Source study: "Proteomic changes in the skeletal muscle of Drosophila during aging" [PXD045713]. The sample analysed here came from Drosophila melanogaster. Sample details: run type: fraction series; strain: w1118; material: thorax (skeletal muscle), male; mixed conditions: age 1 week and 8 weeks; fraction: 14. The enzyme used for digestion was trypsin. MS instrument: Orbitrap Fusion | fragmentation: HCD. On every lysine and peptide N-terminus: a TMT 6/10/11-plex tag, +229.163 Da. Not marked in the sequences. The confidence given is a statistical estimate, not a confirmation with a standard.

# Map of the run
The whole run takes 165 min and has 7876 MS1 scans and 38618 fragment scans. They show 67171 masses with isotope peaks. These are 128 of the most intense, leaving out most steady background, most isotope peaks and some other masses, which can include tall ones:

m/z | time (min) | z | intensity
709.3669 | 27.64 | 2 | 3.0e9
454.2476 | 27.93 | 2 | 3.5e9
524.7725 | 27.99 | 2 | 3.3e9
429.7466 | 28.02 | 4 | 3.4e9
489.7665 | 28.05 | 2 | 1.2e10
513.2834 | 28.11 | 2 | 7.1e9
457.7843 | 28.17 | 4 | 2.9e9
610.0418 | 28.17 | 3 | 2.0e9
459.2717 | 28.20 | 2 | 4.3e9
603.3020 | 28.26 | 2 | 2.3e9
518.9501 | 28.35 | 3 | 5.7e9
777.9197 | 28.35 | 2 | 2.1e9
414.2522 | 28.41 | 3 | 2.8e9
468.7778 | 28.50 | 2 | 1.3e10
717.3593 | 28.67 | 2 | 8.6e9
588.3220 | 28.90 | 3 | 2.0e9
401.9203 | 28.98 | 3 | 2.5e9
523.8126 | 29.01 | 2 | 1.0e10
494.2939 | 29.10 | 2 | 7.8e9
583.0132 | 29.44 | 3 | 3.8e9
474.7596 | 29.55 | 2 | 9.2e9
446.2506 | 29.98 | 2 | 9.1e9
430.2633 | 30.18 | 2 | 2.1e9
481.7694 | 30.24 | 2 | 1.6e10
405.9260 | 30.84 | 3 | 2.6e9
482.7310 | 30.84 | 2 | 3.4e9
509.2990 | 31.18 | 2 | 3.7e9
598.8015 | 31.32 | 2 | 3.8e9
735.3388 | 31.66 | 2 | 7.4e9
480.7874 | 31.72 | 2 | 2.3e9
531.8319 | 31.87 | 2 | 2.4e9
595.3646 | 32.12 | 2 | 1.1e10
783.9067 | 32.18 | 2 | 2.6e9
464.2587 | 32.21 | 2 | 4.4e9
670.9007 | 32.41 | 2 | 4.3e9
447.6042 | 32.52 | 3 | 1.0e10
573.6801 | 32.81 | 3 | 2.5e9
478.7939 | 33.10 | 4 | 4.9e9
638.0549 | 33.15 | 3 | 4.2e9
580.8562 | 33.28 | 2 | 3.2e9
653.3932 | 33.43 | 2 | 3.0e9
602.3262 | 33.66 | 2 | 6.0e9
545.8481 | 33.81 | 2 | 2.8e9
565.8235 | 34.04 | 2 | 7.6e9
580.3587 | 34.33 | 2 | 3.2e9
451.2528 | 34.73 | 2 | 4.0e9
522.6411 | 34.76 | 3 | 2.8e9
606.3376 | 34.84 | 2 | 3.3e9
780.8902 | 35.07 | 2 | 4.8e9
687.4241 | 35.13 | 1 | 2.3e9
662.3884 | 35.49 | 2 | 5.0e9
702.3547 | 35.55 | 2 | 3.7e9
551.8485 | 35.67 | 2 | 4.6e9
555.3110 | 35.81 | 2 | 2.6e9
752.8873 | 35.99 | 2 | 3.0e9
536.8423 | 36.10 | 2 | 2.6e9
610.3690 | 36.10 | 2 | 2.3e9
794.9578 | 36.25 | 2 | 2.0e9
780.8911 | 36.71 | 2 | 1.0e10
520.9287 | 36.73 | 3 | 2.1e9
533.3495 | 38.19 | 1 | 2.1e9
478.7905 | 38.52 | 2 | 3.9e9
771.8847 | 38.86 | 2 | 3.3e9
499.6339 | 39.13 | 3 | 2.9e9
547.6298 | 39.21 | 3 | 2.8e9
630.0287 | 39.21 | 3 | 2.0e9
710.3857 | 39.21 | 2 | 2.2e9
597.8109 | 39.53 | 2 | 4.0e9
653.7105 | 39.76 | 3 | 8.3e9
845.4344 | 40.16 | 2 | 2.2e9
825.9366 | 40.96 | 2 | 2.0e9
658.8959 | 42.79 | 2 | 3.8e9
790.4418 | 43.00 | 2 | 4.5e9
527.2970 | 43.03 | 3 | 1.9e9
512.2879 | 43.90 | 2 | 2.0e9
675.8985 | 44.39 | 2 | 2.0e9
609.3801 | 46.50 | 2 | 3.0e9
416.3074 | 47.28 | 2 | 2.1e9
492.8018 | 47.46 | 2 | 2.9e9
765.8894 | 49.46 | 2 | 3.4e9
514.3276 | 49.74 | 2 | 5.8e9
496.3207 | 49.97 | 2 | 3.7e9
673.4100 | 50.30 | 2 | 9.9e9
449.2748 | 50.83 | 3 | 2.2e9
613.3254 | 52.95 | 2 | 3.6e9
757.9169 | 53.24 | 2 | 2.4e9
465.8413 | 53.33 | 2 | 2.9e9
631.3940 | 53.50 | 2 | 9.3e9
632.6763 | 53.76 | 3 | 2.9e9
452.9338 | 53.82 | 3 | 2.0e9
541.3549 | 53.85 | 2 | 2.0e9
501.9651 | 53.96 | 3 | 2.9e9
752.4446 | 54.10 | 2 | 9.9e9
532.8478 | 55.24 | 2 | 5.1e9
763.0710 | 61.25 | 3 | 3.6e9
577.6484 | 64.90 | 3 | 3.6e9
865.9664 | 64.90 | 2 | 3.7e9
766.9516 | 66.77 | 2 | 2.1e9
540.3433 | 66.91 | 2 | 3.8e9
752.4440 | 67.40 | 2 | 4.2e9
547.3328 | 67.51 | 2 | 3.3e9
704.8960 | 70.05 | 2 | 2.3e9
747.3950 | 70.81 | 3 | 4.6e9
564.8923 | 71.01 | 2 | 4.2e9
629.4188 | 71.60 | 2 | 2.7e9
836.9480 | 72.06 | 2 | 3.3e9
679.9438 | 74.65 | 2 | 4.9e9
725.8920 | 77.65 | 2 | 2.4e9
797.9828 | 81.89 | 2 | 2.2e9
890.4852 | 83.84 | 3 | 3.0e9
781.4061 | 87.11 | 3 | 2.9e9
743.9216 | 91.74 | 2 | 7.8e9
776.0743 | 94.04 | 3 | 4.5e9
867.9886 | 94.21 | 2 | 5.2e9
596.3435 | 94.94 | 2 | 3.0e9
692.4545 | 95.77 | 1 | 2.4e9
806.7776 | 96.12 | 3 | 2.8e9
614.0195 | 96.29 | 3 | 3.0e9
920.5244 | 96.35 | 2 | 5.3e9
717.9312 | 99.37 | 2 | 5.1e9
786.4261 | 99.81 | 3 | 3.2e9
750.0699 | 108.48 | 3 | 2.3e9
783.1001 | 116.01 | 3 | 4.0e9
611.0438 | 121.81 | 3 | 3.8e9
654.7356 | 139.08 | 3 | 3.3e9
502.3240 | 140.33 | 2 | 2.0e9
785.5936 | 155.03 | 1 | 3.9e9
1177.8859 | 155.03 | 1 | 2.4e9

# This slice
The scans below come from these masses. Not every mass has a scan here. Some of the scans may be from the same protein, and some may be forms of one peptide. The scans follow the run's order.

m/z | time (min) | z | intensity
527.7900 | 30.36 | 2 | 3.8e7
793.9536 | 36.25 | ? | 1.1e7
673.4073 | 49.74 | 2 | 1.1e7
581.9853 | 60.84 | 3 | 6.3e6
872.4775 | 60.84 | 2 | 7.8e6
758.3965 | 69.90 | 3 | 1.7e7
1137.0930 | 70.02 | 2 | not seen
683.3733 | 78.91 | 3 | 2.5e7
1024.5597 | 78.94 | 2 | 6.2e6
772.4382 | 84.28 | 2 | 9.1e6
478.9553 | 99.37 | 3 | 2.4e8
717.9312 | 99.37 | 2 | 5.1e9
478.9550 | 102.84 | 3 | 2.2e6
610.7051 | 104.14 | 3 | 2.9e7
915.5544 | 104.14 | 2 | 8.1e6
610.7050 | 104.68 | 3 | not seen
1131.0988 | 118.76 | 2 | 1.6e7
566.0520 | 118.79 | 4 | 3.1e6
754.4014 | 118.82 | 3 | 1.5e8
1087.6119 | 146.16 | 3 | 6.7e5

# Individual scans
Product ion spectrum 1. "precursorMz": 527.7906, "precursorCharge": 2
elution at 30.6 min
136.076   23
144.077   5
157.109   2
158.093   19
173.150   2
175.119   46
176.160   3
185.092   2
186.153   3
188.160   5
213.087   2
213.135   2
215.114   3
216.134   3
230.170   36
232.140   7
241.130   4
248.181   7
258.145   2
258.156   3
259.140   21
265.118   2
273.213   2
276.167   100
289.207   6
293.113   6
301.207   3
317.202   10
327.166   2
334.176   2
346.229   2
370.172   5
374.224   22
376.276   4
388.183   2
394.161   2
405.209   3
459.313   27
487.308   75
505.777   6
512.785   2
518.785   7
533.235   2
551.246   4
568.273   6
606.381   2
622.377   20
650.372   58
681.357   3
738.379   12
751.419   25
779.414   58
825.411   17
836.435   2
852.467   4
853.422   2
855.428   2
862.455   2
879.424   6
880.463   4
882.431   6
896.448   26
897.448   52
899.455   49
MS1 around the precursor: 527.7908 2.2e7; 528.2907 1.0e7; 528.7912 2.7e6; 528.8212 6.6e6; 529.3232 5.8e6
Peak labels: immonium Y (136.08), y1-H2O (157.11), y1-NH3 (158.09), y1 (175.12), cleaved tag (230.17), y2-H2O (258.16), y2-NH3 (259.14), internal YE-CO (265.12), y2 (276.17), a1 (289.21), internal YE (293.11), b1 (317.20), internal GLY (334.18), a2 (346.23), b2 (374.22), y3-NH3 (388.18), internal YET (394.16), y3 (405.21), a3 (459.31), b3 (487.31), prec-H2O(2+) (518.79), y4-NH3 (551.25), y4 (568.27), a4 (622.38), b4 (650.37), y5 (681.36), y6 (738.38), a5 (751.42), b5 (779.41), a6 (852.47), b6-H2O (862.46), b6 (880.46)
Match: SGLYETR [almost certain]
Source protein: Adaptor protein complex 2, mu subunit, isoform A (AP-2mu, O62530)

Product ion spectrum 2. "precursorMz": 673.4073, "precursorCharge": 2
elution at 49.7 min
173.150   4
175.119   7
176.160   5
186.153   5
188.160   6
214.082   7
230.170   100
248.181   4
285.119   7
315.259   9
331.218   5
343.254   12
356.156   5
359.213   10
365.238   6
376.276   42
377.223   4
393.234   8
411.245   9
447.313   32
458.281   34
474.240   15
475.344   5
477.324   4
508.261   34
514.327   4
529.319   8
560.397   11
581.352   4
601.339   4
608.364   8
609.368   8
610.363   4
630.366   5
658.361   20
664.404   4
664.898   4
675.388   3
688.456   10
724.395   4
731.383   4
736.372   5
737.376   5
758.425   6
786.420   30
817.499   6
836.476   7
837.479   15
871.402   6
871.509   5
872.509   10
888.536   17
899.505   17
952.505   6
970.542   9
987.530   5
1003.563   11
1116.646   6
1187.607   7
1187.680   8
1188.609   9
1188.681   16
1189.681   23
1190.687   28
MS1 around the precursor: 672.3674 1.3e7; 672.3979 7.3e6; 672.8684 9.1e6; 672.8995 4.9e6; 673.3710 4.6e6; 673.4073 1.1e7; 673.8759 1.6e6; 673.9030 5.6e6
Peak labels: cleaved tag (230.17), a1 (315.26), b1 (343.25), y1 (376.28), y2 (447.31), b2 (458.28), b3 (529.32), y3 (560.40), a4 (630.37), b4 (658.36), prec-H2O(2+) (664.40), prec-NH3(2+) (664.90), y4 (688.46), a5 (758.43), b5 (786.42), y5 (817.50), y6-NH3 (871.51), y6 (888.54), b6 (899.51), b7 (970.54), y7 (1003.56)
Match: LDAEQIAK [almost certain]
Source protein: Eukaryotic translation initiation factor 3 subunit A (eIF3a, Q9VN25)

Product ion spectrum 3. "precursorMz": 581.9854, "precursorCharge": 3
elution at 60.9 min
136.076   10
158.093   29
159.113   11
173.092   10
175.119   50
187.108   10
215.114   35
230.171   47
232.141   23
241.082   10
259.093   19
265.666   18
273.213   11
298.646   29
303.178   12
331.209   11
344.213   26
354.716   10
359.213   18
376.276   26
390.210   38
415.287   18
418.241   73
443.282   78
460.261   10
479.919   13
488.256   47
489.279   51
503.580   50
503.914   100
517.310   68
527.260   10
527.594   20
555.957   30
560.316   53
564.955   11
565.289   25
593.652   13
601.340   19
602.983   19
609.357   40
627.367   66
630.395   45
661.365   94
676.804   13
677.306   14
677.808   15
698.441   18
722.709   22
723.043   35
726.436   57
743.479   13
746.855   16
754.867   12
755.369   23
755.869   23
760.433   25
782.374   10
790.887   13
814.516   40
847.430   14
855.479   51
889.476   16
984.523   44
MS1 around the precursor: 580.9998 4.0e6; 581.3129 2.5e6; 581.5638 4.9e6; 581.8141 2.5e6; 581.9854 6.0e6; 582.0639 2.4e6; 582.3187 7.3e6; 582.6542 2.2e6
Peak labels: y1-NH3 (158.09), internal SV-CO (159.11), internal TA (173.09), y1 (175.12), internal SV (187.11), y2-NH3 (215.11), cleaved tag (230.17), y2 (232.14), internal EE-H2O (241.08), internal EE (259.09), y3 (303.18), b1 (344.21), y4 (390.21), a2 (415.29), b2 (443.28), y5 (489.28), y6 (560.32), b4-H2O (609.36), b4 (627.37), y7 (661.37), a5 (698.44), b5 (726.44), y8 (760.43), b6 (855.48), y9 (889.48), b7 (984.52)
Match: NVPSVEEVTAVSAGR [almost certain]
Source protein: Myosin 10A, isoform D (Myo10A, Q0KHU0)

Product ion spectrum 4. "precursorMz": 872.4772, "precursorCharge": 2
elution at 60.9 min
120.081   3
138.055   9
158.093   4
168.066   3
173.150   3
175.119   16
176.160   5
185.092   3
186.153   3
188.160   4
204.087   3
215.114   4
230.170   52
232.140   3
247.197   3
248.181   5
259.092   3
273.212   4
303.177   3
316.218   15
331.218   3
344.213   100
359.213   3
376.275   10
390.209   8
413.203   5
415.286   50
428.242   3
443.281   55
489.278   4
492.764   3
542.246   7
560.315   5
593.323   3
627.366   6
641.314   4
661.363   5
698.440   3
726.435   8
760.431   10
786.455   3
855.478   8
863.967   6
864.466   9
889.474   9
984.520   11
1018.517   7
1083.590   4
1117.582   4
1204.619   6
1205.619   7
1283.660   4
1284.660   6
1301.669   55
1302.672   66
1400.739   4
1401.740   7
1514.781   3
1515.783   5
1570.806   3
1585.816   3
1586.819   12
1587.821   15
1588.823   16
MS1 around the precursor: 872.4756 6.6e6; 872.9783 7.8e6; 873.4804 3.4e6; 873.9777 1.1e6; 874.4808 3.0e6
Same neutral mass as scan 3, in a different charge state and at about the same time. The peaks in common include scan 3's y2, y3, y4, y5, y6, y7, y8 and y9.
Peak labels: y1-NH3 (158.09), y1 (175.12), internal PS (185.09), y2-NH3 (215.11), cleaved tag (230.17), y2 (232.14), internal EE (259.09), y3 (303.18), a1 (316.22), b1 (344.21), y4 (390.21), internal PSVE (413.20), a2 (415.29), b2 (443.28), y5 (489.28), internal PSVEE (542.25), y6 (560.32), b4 (627.37), internal PSVEEV (641.31), y7 (661.36), a5 (698.44), b5 (726.44), y8 (760.43), b6 (855.48), prec-NH3(2+) (863.97), prec-NH3(2+) 13C (864.47), y9 (889.47), b7 (984.52), y10 (1018.52), b8 (1083.59), y11 (1117.58), y12 (1204.62), y12 13C (1205.62), y13-H2O (1283.66), y13-H2O 13C (1284.66), y13 (1301.67), y13 13C (1302.67), y14 (1400.74), y14 13C (1401.74)
Match: NVPSVEEVTAVSAGR [almost certain]
Source protein: Myosin 10A, isoform D (Myo10A, Q0KHU0)

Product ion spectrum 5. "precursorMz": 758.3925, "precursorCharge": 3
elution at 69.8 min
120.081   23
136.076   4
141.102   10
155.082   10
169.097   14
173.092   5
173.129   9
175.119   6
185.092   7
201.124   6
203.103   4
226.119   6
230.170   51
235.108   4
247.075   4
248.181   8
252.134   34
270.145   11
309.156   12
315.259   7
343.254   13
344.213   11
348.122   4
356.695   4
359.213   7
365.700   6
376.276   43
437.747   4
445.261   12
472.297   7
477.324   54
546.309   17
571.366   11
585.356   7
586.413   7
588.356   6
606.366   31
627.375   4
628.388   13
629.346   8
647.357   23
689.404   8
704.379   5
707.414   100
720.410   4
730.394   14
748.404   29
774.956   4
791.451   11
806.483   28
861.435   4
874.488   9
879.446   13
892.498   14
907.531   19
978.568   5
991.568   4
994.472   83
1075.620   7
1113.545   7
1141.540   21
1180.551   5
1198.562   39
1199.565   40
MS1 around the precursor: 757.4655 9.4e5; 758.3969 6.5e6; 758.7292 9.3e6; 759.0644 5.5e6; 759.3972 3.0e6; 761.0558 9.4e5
Peak labels: immonium F (120.08), internal PA-CO (141.10), internal GP (155.08), internal PA (169.10), internal AT (173.09), internal TV-CO (173.13), internal TT-H2O (185.09), internal TV (201.12), internal TT (203.10), internal GPA (226.12), cleaved tag (230.17), internal MD (247.08), internal PAT-H2O (252.13), internal PAT (270.15), b1 (344.21), internal TMD (348.12), y1 (376.28), b2 (445.26), y2 (477.32), b3 (546.31), y3-H2O (588.36), y3 (606.37), b4-H2O (629.35), b4 (647.36), y4-H2O (689.40), y4 (707.41), a5 (720.41), b5-H2O (730.39), b5 (748.40), y5 (806.48), b6-H2O (861.44), b6 (879.45), y6 (907.53), y7 (978.57), b7 (994.47), y8 (1075.62), a8 (1113.55), b8 (1141.54), b9-H2O (1180.55), b9 (1198.56), b9 13C (1199.57)
Match: NTTTTMDFGPATVTETK [highly likely]
Source protein: Without children, isoform B (woc, A8JRE3)

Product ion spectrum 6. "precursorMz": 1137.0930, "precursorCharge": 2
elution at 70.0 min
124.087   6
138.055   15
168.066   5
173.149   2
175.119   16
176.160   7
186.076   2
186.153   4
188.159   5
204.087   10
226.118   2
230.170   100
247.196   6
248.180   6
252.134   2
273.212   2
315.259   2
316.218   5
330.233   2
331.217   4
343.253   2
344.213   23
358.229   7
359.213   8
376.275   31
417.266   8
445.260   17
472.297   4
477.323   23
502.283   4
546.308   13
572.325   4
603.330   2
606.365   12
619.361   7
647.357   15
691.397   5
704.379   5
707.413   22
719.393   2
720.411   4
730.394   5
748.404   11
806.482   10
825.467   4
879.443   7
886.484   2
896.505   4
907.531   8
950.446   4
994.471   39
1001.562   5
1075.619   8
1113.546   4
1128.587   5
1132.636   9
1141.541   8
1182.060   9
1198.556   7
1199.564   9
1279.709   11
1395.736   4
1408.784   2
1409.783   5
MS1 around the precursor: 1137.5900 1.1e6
The same neutral mass as scan 5, in a different charge state and at about the same time. Recurring here: that scan's b9, y1, y2, y3, y4, y5, y6 and y8.
Peak labels: internal GPA (226.12), cleaved tag (230.17), a1 (316.22), b1 (344.21), y1 (376.28), a2 (417.27), b2 (445.26), y2 (477.32), b3 (546.31), y3 (606.37), a4 (619.36), b4 (647.36), y4 (707.41), a5 (720.41), b5-H2O (730.39), b5 (748.40), y5 (806.48), b6 (879.44), y6 (907.53), b7 (994.47), y8 (1075.62), a8 (1113.55), y9 (1132.64), b8 (1141.54), b9 (1198.56), b9 13C (1199.56), y10 (1279.71)
Match: NTTTTMDFGPATVTETK [almost certain]
Source protein: Without children, isoform B (woc, A8JRE3)

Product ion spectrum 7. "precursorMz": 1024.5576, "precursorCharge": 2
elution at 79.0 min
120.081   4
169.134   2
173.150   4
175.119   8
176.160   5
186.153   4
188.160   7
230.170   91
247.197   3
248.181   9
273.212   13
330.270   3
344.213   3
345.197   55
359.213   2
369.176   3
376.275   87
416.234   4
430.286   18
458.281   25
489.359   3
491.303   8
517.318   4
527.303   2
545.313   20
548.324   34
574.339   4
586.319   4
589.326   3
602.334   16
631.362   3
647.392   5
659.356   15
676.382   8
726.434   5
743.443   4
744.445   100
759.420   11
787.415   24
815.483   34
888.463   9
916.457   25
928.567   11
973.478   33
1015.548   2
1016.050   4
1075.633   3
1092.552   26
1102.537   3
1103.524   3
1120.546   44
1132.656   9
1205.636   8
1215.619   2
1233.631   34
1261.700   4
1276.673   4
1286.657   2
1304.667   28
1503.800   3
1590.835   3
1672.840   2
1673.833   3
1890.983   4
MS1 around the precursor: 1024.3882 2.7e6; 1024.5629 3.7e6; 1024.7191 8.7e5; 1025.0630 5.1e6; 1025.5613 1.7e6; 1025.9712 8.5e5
Peak labels: immonium F (120.08), cleaved tag (230.17), b1 (345.20), internal PVGD (369.18), y1 (376.28), a2 (430.29), b2 (458.28), y2 (491.30), a3 (517.32), b3-H2O (527.30), b3 (545.31), y3 (548.32), a4 (574.34), b4 (602.33), a5 (631.36), y4 (647.39), b5 (659.36), y5-H2O (726.43), y5 (744.45), a6 (759.42), b6 (787.42), y6 (815.48), a7 (888.46), b7 (916.46), y7 (928.57), b8 (973.48), prec-H2O(2+) (1015.55), prec-NH3(2+) (1016.05), y8 (1075.63), a9 (1092.55), b9-H2O (1102.54), b9-NH3 (1103.52), b9 (1120.55), y9 (1132.66), a10 (1205.64), b10-H2O (1215.62), b10 (1233.63), y10 (1261.70), a11 (1276.67), b11-H2O (1286.66), b11 (1304.67), y13 (1503.80), y14 (1590.84), b15 (1672.84), b15 13C (1673.83)
Match: DISGGQEGFLAPVGDK [almost certain]
Source protein: Without children, isoform B (woc, A8JRE3)

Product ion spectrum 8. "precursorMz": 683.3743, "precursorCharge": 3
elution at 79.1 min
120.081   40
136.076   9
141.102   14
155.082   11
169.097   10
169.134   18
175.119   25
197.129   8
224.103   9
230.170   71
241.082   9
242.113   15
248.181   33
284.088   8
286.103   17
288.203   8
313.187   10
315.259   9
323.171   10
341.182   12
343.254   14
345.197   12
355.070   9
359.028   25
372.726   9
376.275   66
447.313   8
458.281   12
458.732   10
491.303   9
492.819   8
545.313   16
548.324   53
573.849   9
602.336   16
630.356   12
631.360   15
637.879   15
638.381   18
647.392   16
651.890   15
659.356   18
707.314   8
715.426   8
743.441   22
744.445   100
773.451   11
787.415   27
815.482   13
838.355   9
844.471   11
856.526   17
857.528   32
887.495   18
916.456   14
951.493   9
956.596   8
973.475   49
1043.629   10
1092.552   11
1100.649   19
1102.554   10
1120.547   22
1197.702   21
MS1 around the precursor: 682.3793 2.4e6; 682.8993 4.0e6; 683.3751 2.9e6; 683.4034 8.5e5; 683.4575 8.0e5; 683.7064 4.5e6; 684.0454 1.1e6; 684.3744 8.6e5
The same neutral mass as scan 7, in a different charge state and at about the same time. Shared peaks include scan 7's b8, b9, y1, y2, y3, y4, y5 and y6.
Peak labels: immonium F (120.08), internal AP-CO (141.10), internal AP (169.10), internal PV-CO (169.13), internal PV (197.13), cleaved tag (230.17), b1 (345.20), y5(2+) (372.73), y1 (376.28), b2 (458.28), y2 (491.30), b3 (545.31), y3 (548.32), b4 (602.34), a5 (631.36), y4 (647.39), b5 (659.36), y5 (744.45), b6 (787.42), y6 (815.48), b7 (916.46), b8 (973.48), a9 (1092.55), b9 (1120.55)
Match: DISGGQEGFLAPVGDK [almost certain]
Source protein: Without children, isoform B (woc, A8JRE3)

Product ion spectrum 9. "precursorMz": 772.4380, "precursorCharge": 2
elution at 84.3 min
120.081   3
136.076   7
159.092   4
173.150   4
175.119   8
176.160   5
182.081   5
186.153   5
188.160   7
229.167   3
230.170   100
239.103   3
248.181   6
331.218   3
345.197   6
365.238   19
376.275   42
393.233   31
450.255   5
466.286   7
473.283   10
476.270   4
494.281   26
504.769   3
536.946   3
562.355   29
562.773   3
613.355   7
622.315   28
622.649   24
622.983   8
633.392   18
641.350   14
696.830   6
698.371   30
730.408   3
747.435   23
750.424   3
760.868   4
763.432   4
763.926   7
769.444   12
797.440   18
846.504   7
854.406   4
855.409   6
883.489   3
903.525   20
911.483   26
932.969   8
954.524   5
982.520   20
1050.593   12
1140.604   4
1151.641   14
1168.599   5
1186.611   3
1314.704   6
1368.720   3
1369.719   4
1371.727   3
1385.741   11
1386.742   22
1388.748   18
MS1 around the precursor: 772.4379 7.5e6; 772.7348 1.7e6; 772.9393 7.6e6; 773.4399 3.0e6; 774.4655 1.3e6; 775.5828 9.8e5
Peak labels: immonium F (120.08), immonium Y (136.08), immonium W (159.09), cleaved tag (230.17), a1 (365.24), y1 (376.28), b1 (393.23), a2 (466.29), b2-H2O (476.27), b2 (494.28), y2 (562.36), a3 (613.36), y3 (633.39), b3 (641.35), b4 (698.37), y4-NH3 (730.41), y4 (747.44), prec-H2O(2+) (763.43), prec-NH3(2+) (763.93), a5 (769.44), b5 (797.44), y5 (846.50), a6 (883.49), y6 (903.53), b6 (911.48), a7 (954.52), b7 (982.52), y7 (1050.59), a8 (1140.60), y8 (1151.64), b8 (1168.60)
Match: YTFGVNAWK [almost certain]
Source protein: Without children, isoform B (woc, A8JRE3)

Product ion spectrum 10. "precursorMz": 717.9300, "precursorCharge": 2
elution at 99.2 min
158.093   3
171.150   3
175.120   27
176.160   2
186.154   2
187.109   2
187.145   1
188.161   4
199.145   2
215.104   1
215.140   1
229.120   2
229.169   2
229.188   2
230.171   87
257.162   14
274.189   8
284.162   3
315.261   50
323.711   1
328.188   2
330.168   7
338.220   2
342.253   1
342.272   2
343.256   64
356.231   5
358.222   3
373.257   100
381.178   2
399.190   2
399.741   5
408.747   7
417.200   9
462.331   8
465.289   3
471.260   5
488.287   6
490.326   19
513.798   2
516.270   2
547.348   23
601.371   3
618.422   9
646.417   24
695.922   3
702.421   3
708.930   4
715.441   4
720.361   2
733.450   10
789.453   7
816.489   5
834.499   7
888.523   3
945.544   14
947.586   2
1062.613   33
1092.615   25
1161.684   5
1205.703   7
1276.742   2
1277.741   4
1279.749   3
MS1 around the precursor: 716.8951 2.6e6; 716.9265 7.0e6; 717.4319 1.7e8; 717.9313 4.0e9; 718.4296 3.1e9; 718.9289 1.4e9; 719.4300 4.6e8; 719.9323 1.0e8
Peak labels: y1-NH3 (158.09), internal VV-CO (171.15), y1 (175.12), internal VS (187.11), internal TL-CO (187.15), internal VV (199.15), internal DV (215.10), internal TL (215.14), internal LD (229.12), cleaved tag (230.17), y2-NH3 (257.16), y2 (274.19), a1 (315.26), internal LDV (328.19), internal TLD (330.17), b1 (343.26), y3-NH3 (356.23), y3 (373.26), internal STLD (417.20), a2 (462.33), y4-NH3 (471.26), y4 (488.29), b2 (490.33), b3 (547.35), y5 (601.37), a4 (618.42), b4 (646.42), y6 (702.42), prec-H2O(2+) (708.93), b5-H2O (715.44), b5 (733.45), y7 (789.45), b6-H2O (816.49), b6 (834.50), y8 (888.52), y9 (945.54), b7 (947.59), b8 (1062.61), y10 (1092.62), b9 (1161.68)
Match: LFGVSTLDVVR [almost certain]
Source protein: Malate dehydrogenase, mitochondrial (Mdh2, Q9VEB1)

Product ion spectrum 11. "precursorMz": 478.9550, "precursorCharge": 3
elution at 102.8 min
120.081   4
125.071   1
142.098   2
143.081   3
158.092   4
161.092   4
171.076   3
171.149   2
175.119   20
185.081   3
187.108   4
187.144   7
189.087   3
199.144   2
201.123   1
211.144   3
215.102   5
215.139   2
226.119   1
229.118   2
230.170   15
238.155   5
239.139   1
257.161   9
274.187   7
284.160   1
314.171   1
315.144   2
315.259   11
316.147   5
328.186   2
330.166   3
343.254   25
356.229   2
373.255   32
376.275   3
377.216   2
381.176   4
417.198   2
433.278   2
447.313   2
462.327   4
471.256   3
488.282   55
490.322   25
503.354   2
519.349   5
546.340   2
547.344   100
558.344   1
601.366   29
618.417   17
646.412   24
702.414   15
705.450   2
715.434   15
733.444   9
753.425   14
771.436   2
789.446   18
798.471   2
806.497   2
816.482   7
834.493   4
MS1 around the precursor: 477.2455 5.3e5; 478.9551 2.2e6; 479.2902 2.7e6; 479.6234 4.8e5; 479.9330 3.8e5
Same neutral mass as scan 10, in a different charge state, but 4 min later. Recurring here: scan 10's b6, y1, y2, y3, y4, y5, y6 and y7.
Peak labels: immonium F (120.08), y1-NH3 (158.09), internal ST-CO (161.09), internal ST-H2O (171.08), internal VV-CO (171.15), y1 (175.12), internal VS (187.11), internal TL-CO (187.14), internal ST (189.09), internal VV (199.14), internal LD-CO (201.12), internal DV (215.10), internal TL (215.14), internal LD (229.12), cleaved tag (230.17), y2-NH3 (257.16), y2 (274.19), internal DVV (314.17), a1 (315.26), internal LDV (328.19), internal TLD (330.17), b1 (343.25), y3-NH3 (356.23), y3 (373.26), internal STLD (417.20), a2 (462.33), y4-NH3 (471.26), y4 (488.28), b2 (490.32), a3 (519.35), b3 (547.34), y5 (601.37), a4 (618.42), b4 (646.41), y6 (702.41), a5 (705.45), b5-H2O (715.43), b5 (733.44), y7-H2O (771.44), y7 (789.45), a6 (806.50), b6-H2O (816.48), b6 (834.49)
Match: LFGVSTLDVVR [almost certain]
Source protein: Malate dehydrogenase, mitochondrial (Mdh2, Q9VEB1)

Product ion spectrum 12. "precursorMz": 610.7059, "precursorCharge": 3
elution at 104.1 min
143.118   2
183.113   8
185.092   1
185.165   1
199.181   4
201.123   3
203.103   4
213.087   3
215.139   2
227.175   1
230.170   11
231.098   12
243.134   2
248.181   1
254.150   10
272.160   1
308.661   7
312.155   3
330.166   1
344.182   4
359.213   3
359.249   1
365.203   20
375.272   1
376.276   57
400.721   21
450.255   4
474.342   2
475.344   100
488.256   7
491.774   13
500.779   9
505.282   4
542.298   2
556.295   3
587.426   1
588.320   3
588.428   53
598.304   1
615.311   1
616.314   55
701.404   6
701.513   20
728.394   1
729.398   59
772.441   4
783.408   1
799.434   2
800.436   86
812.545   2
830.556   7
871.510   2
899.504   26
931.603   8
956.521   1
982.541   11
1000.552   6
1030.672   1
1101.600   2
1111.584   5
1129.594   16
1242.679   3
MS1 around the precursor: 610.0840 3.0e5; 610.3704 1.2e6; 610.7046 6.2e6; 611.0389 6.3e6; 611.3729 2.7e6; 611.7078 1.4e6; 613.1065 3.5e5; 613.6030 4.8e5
Peak labels: internal VT-H2O (183.11), internal LI-CO (199.18), internal VT (201.12), internal TE-CO (203.10), internal TE-H2O (213.09), internal EL-CO (215.14), internal LI (227.18), cleaved tag (230.17), internal TE (231.10), internal EL (243.13), internal AVT-H2O (254.15), internal AVT (272.16), internal VTE-H2O (312.16), internal VTE (330.17), internal TEL (344.18), b1 (359.21), y1-NH3 (359.25), y1 (376.28), y2 (475.34), b2 (488.26), a3 (588.32), y3 (588.43), b3-H2O (598.30), b3 (616.31), a4 (701.40), y4 (701.51), b4 (729.40), a5 (772.44), b5-NH3 (783.41), b5 (800.44), y5-H2O (812.55), y5 (830.56), a6 (871.51), b6 (899.50), y6 (931.60), b7-H2O (982.54), b7 (1000.55), y7 (1030.67), a8 (1101.60), b8-H2O (1111.58), b8 (1129.59), b9 (1242.68)
Match: EEQLAVTELIVK [almost certain]
Source protein: RE13429p (CG10634, Q8IGW2)

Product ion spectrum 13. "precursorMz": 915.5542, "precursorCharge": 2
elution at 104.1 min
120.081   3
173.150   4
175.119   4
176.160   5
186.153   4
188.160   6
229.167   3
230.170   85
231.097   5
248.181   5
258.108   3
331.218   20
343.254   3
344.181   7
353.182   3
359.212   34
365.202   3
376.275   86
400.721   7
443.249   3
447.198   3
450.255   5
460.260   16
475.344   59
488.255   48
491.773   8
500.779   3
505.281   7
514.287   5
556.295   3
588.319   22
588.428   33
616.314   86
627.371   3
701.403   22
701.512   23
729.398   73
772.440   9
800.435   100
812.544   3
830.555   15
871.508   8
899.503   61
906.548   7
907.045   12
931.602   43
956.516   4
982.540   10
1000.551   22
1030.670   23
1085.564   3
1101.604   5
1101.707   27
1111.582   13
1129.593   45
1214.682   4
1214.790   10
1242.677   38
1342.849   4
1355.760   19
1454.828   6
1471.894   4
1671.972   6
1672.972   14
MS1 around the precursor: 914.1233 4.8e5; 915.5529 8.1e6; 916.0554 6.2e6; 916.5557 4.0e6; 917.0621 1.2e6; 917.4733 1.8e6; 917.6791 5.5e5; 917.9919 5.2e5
Same neutral mass as scan 12, in a different charge state and at about the same time. Recurring here: scan 12's b9, y1, y2, y3, y4, y5, y6 and y7.
Peak labels: cleaved tag (230.17), internal TE (231.10), internal EQ (258.11), a1 (331.22), internal TEL (344.18), b1 (359.21), y1 (376.28), internal VTEL (443.25), a2 (460.26), y2 (475.34), b2 (488.26), a3 (588.32), y3 (588.43), b3 (616.31), a4 (701.40), y4 (701.51), b4 (729.40), a5 (772.44), b5 (800.44), y5-H2O (812.54), y5 (830.56), a6 (871.51), b6 (899.50), prec-H2O(2+) (906.55), prec-NH3(2+) (907.05), y6 (931.60), b7-H2O (982.54), b7 (1000.55), y7 (1030.67), a8 (1101.60), y8 (1101.71), b8-H2O (1111.58), b8 (1129.59), a9 (1214.68), y9 (1214.79), b9 (1242.68), y10 (1342.85), b10 (1355.76), b11 (1454.83), y11 (1471.89)
Match: EEQLAVTELIVK [almost certain]
Source protein: RE13429p (CG10634, Q8IGW2)

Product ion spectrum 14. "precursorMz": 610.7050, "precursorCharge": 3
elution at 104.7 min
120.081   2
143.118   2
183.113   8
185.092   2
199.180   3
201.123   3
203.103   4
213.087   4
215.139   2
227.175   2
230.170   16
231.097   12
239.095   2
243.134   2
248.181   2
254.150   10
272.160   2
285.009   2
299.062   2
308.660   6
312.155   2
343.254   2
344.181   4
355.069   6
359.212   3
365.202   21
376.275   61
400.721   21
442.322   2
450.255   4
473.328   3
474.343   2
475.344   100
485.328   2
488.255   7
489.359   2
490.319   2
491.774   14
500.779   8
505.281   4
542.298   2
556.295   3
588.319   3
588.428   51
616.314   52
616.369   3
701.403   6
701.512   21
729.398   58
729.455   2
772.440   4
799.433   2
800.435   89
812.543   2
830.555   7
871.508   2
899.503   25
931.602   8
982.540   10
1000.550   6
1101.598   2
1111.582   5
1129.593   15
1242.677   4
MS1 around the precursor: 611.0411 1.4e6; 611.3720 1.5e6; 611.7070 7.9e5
Same neutral mass as scan 13, in a different charge state. Recurring here: scan 13's b8, b9, y1, y2, y3, y4, y5 and y6.
Peak labels: internal VT-H2O (183.11), internal LI-CO (199.18), internal VT (201.12), internal TE-CO (203.10), internal TE-H2O (213.09), internal EL-CO (215.14), internal LI (227.18), cleaved tag (230.17), internal TE (231.10), internal EL (243.13), internal AVT-H2O (254.15), internal AVT (272.16), internal TEL (344.18), b1 (359.21), y1 (376.28), y2 (475.34), b2 (488.26), a3 (588.32), y3 (588.43), b3 (616.31), a4 (701.40), y4 (701.51), b4 (729.40), a5 (772.44), b5 (800.44), y5-H2O (812.54), y5 (830.56), a6 (871.51), b6 (899.50), y6 (931.60), b7-H2O (982.54), b7 (1000.55), a8 (1101.60), b8-H2O (1111.58), b8 (1129.59), b9 (1242.68)
Match: EEQLAVTELIVK [almost certain]
Source protein: RE13429p (CG10634, Q8IGW2)

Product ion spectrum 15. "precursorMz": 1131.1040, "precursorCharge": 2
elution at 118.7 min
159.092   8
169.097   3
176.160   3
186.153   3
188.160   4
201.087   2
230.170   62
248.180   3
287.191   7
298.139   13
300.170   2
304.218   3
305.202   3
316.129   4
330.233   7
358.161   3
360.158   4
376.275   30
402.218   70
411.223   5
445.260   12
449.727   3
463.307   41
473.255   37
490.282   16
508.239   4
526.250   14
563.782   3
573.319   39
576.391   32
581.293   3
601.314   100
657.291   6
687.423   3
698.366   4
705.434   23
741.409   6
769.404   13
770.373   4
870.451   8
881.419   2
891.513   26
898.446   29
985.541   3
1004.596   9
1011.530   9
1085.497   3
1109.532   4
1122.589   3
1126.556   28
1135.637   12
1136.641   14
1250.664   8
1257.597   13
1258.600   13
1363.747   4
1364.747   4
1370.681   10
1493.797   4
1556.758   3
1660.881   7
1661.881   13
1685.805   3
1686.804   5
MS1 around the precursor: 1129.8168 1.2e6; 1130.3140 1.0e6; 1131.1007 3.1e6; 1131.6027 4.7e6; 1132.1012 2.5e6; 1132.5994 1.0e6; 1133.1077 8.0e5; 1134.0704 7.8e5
Peak labels: immonium W (159.09), internal PA (169.10), internal AE (201.09), cleaved tag (230.17), b1 (287.19), internal PAE (298.14), internal LW (300.17), internal WE (316.13), internal EID (358.16), internal IDM (360.16), y1 (376.28), b2 (402.22), internal PAEI (411.22), a3 (445.26), y2 (463.31), b3 (473.26), internal PAEID (526.25), a4 (573.32), y3 (576.39), b4 (601.31), internal PAEIDM (657.29), y4-H2O (687.42), b5 (698.37), y4 (705.43), a6 (741.41), b6 (769.40), a7 (870.45), b7-NH3 (881.42), y5 (891.51), b7 (898.45), y6 (1004.60), b8 (1011.53), b9-NH3 (1109.53), prec-NH3(2+) (1122.59), b9 (1126.56), y7 (1135.64), y7 13C (1136.64), y8 (1250.66), b10 (1257.60), b10 13C (1258.60), y9 (1363.75), y9 13C (1364.75), b11 (1370.68), b12 (1556.76), y12 (1660.88), b13 (1685.81), b13 13C (1686.80)
Match: GDAQPAEIDMLWEISK [almost certain]
Source protein: NADH dehydrogenase [ubiquinone] flavoprotein 1, mitochondrial (ND-51, Q9VMI3)

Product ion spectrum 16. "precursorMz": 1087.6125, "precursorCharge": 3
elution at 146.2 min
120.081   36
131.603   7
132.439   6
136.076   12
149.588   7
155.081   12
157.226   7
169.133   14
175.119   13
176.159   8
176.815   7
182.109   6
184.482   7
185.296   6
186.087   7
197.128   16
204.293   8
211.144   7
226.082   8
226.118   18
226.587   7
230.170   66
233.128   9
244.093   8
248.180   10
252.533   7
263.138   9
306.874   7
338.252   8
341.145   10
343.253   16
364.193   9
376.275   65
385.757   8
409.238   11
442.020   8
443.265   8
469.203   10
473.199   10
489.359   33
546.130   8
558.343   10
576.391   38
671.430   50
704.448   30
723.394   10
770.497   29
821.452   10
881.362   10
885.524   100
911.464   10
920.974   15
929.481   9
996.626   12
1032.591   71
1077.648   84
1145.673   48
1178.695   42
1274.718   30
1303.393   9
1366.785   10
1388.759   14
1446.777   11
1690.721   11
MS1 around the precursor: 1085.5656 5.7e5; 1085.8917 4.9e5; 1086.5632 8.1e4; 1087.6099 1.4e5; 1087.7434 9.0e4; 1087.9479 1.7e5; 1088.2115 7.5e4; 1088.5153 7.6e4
Peak labels: immonium F (120.08), immonium Y (136.08), internal GP (155.08), internal NA (186.09), internal EN-H2O (226.08), cleaved tag (230.17), internal EN (244.09), internal PEN (341.15), b1 (343.25), y1 (376.28), y2 (489.36), b3 (558.34), y3 (576.39), b4 (671.43), y4 (704.45), b5 (770.50), b6 (885.52), b7 (1032.59), y7 (1077.65), b8 (1145.67), y8 (1178.70), b9 (1274.72), b10 (1388.76)
Match: IQSIVDFIENGPENALLTPYIQSLK [almost certain]
Source protein: Eukaryotic translation initiation factor 3 subunit A (eIF3a, Q9VN25)

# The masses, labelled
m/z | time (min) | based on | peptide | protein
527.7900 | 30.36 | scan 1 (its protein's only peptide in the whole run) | SGLYETR | AP-2mu (rests on one peptide)
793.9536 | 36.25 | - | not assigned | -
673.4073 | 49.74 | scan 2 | LDAEQIAK | eIF3a
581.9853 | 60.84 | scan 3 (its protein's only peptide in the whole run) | NVPSVEEVTAVSAGR | Myo10A (rests on one peptide)
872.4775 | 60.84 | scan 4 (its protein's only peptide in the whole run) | NVPSVEEVTAVSAGR | Myo10A (rests on one peptide)
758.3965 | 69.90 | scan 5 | NTTTTMDFGPATVTETK | woc
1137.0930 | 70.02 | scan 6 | NTTTTMDFGPATVTETK | woc
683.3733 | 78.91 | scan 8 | DISGGQEGFLAPVGDK | woc
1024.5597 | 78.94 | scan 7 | DISGGQEGFLAPVGDK | woc
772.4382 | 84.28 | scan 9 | YTFGVNAWK | woc
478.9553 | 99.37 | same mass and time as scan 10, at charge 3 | LFGVSTLDVVR | Mdh2
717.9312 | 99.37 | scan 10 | LFGVSTLDVVR | Mdh2
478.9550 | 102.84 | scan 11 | LFGVSTLDVVR | Mdh2
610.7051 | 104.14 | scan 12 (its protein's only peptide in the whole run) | EEQLAVTELIVK | RE13429p (Q8IGW2) (rests on one peptide)
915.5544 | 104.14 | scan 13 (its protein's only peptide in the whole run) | EEQLAVTELIVK | RE13429p (Q8IGW2) (rests on one peptide)
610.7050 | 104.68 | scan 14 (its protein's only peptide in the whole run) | EEQLAVTELIVK | RE13429p (Q8IGW2) (rests on one peptide)
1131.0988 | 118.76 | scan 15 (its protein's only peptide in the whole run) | GDAQPAEIDMLWEISK | ND-51 (rests on one peptide)
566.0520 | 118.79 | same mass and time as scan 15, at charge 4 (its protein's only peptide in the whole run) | GDAQPAEIDMLWEISK | ND-51 (rests on one peptide)
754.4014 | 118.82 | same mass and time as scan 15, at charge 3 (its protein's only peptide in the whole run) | GDAQPAEIDMLWEISK | ND-51 (rests on one peptide)
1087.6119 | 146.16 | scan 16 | IQSIVDFIENGPENALLTPYIQSLK | eIF3a

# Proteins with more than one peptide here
- Scans 2 and 16: 2 peptides of Eukaryotic translation initiation factor 3 subunit A (eIF3a, Q9VN25). These scans cover residues 411-435 and 667-674 of its 1140 residues.
- Scans 5, 6, 7, 8 and 9: 3 peptides of Without children, isoform B (woc, A8JRE3). These scans cover residues 732-747, 1100-1116 and 1417-1425 of its 1703 residues.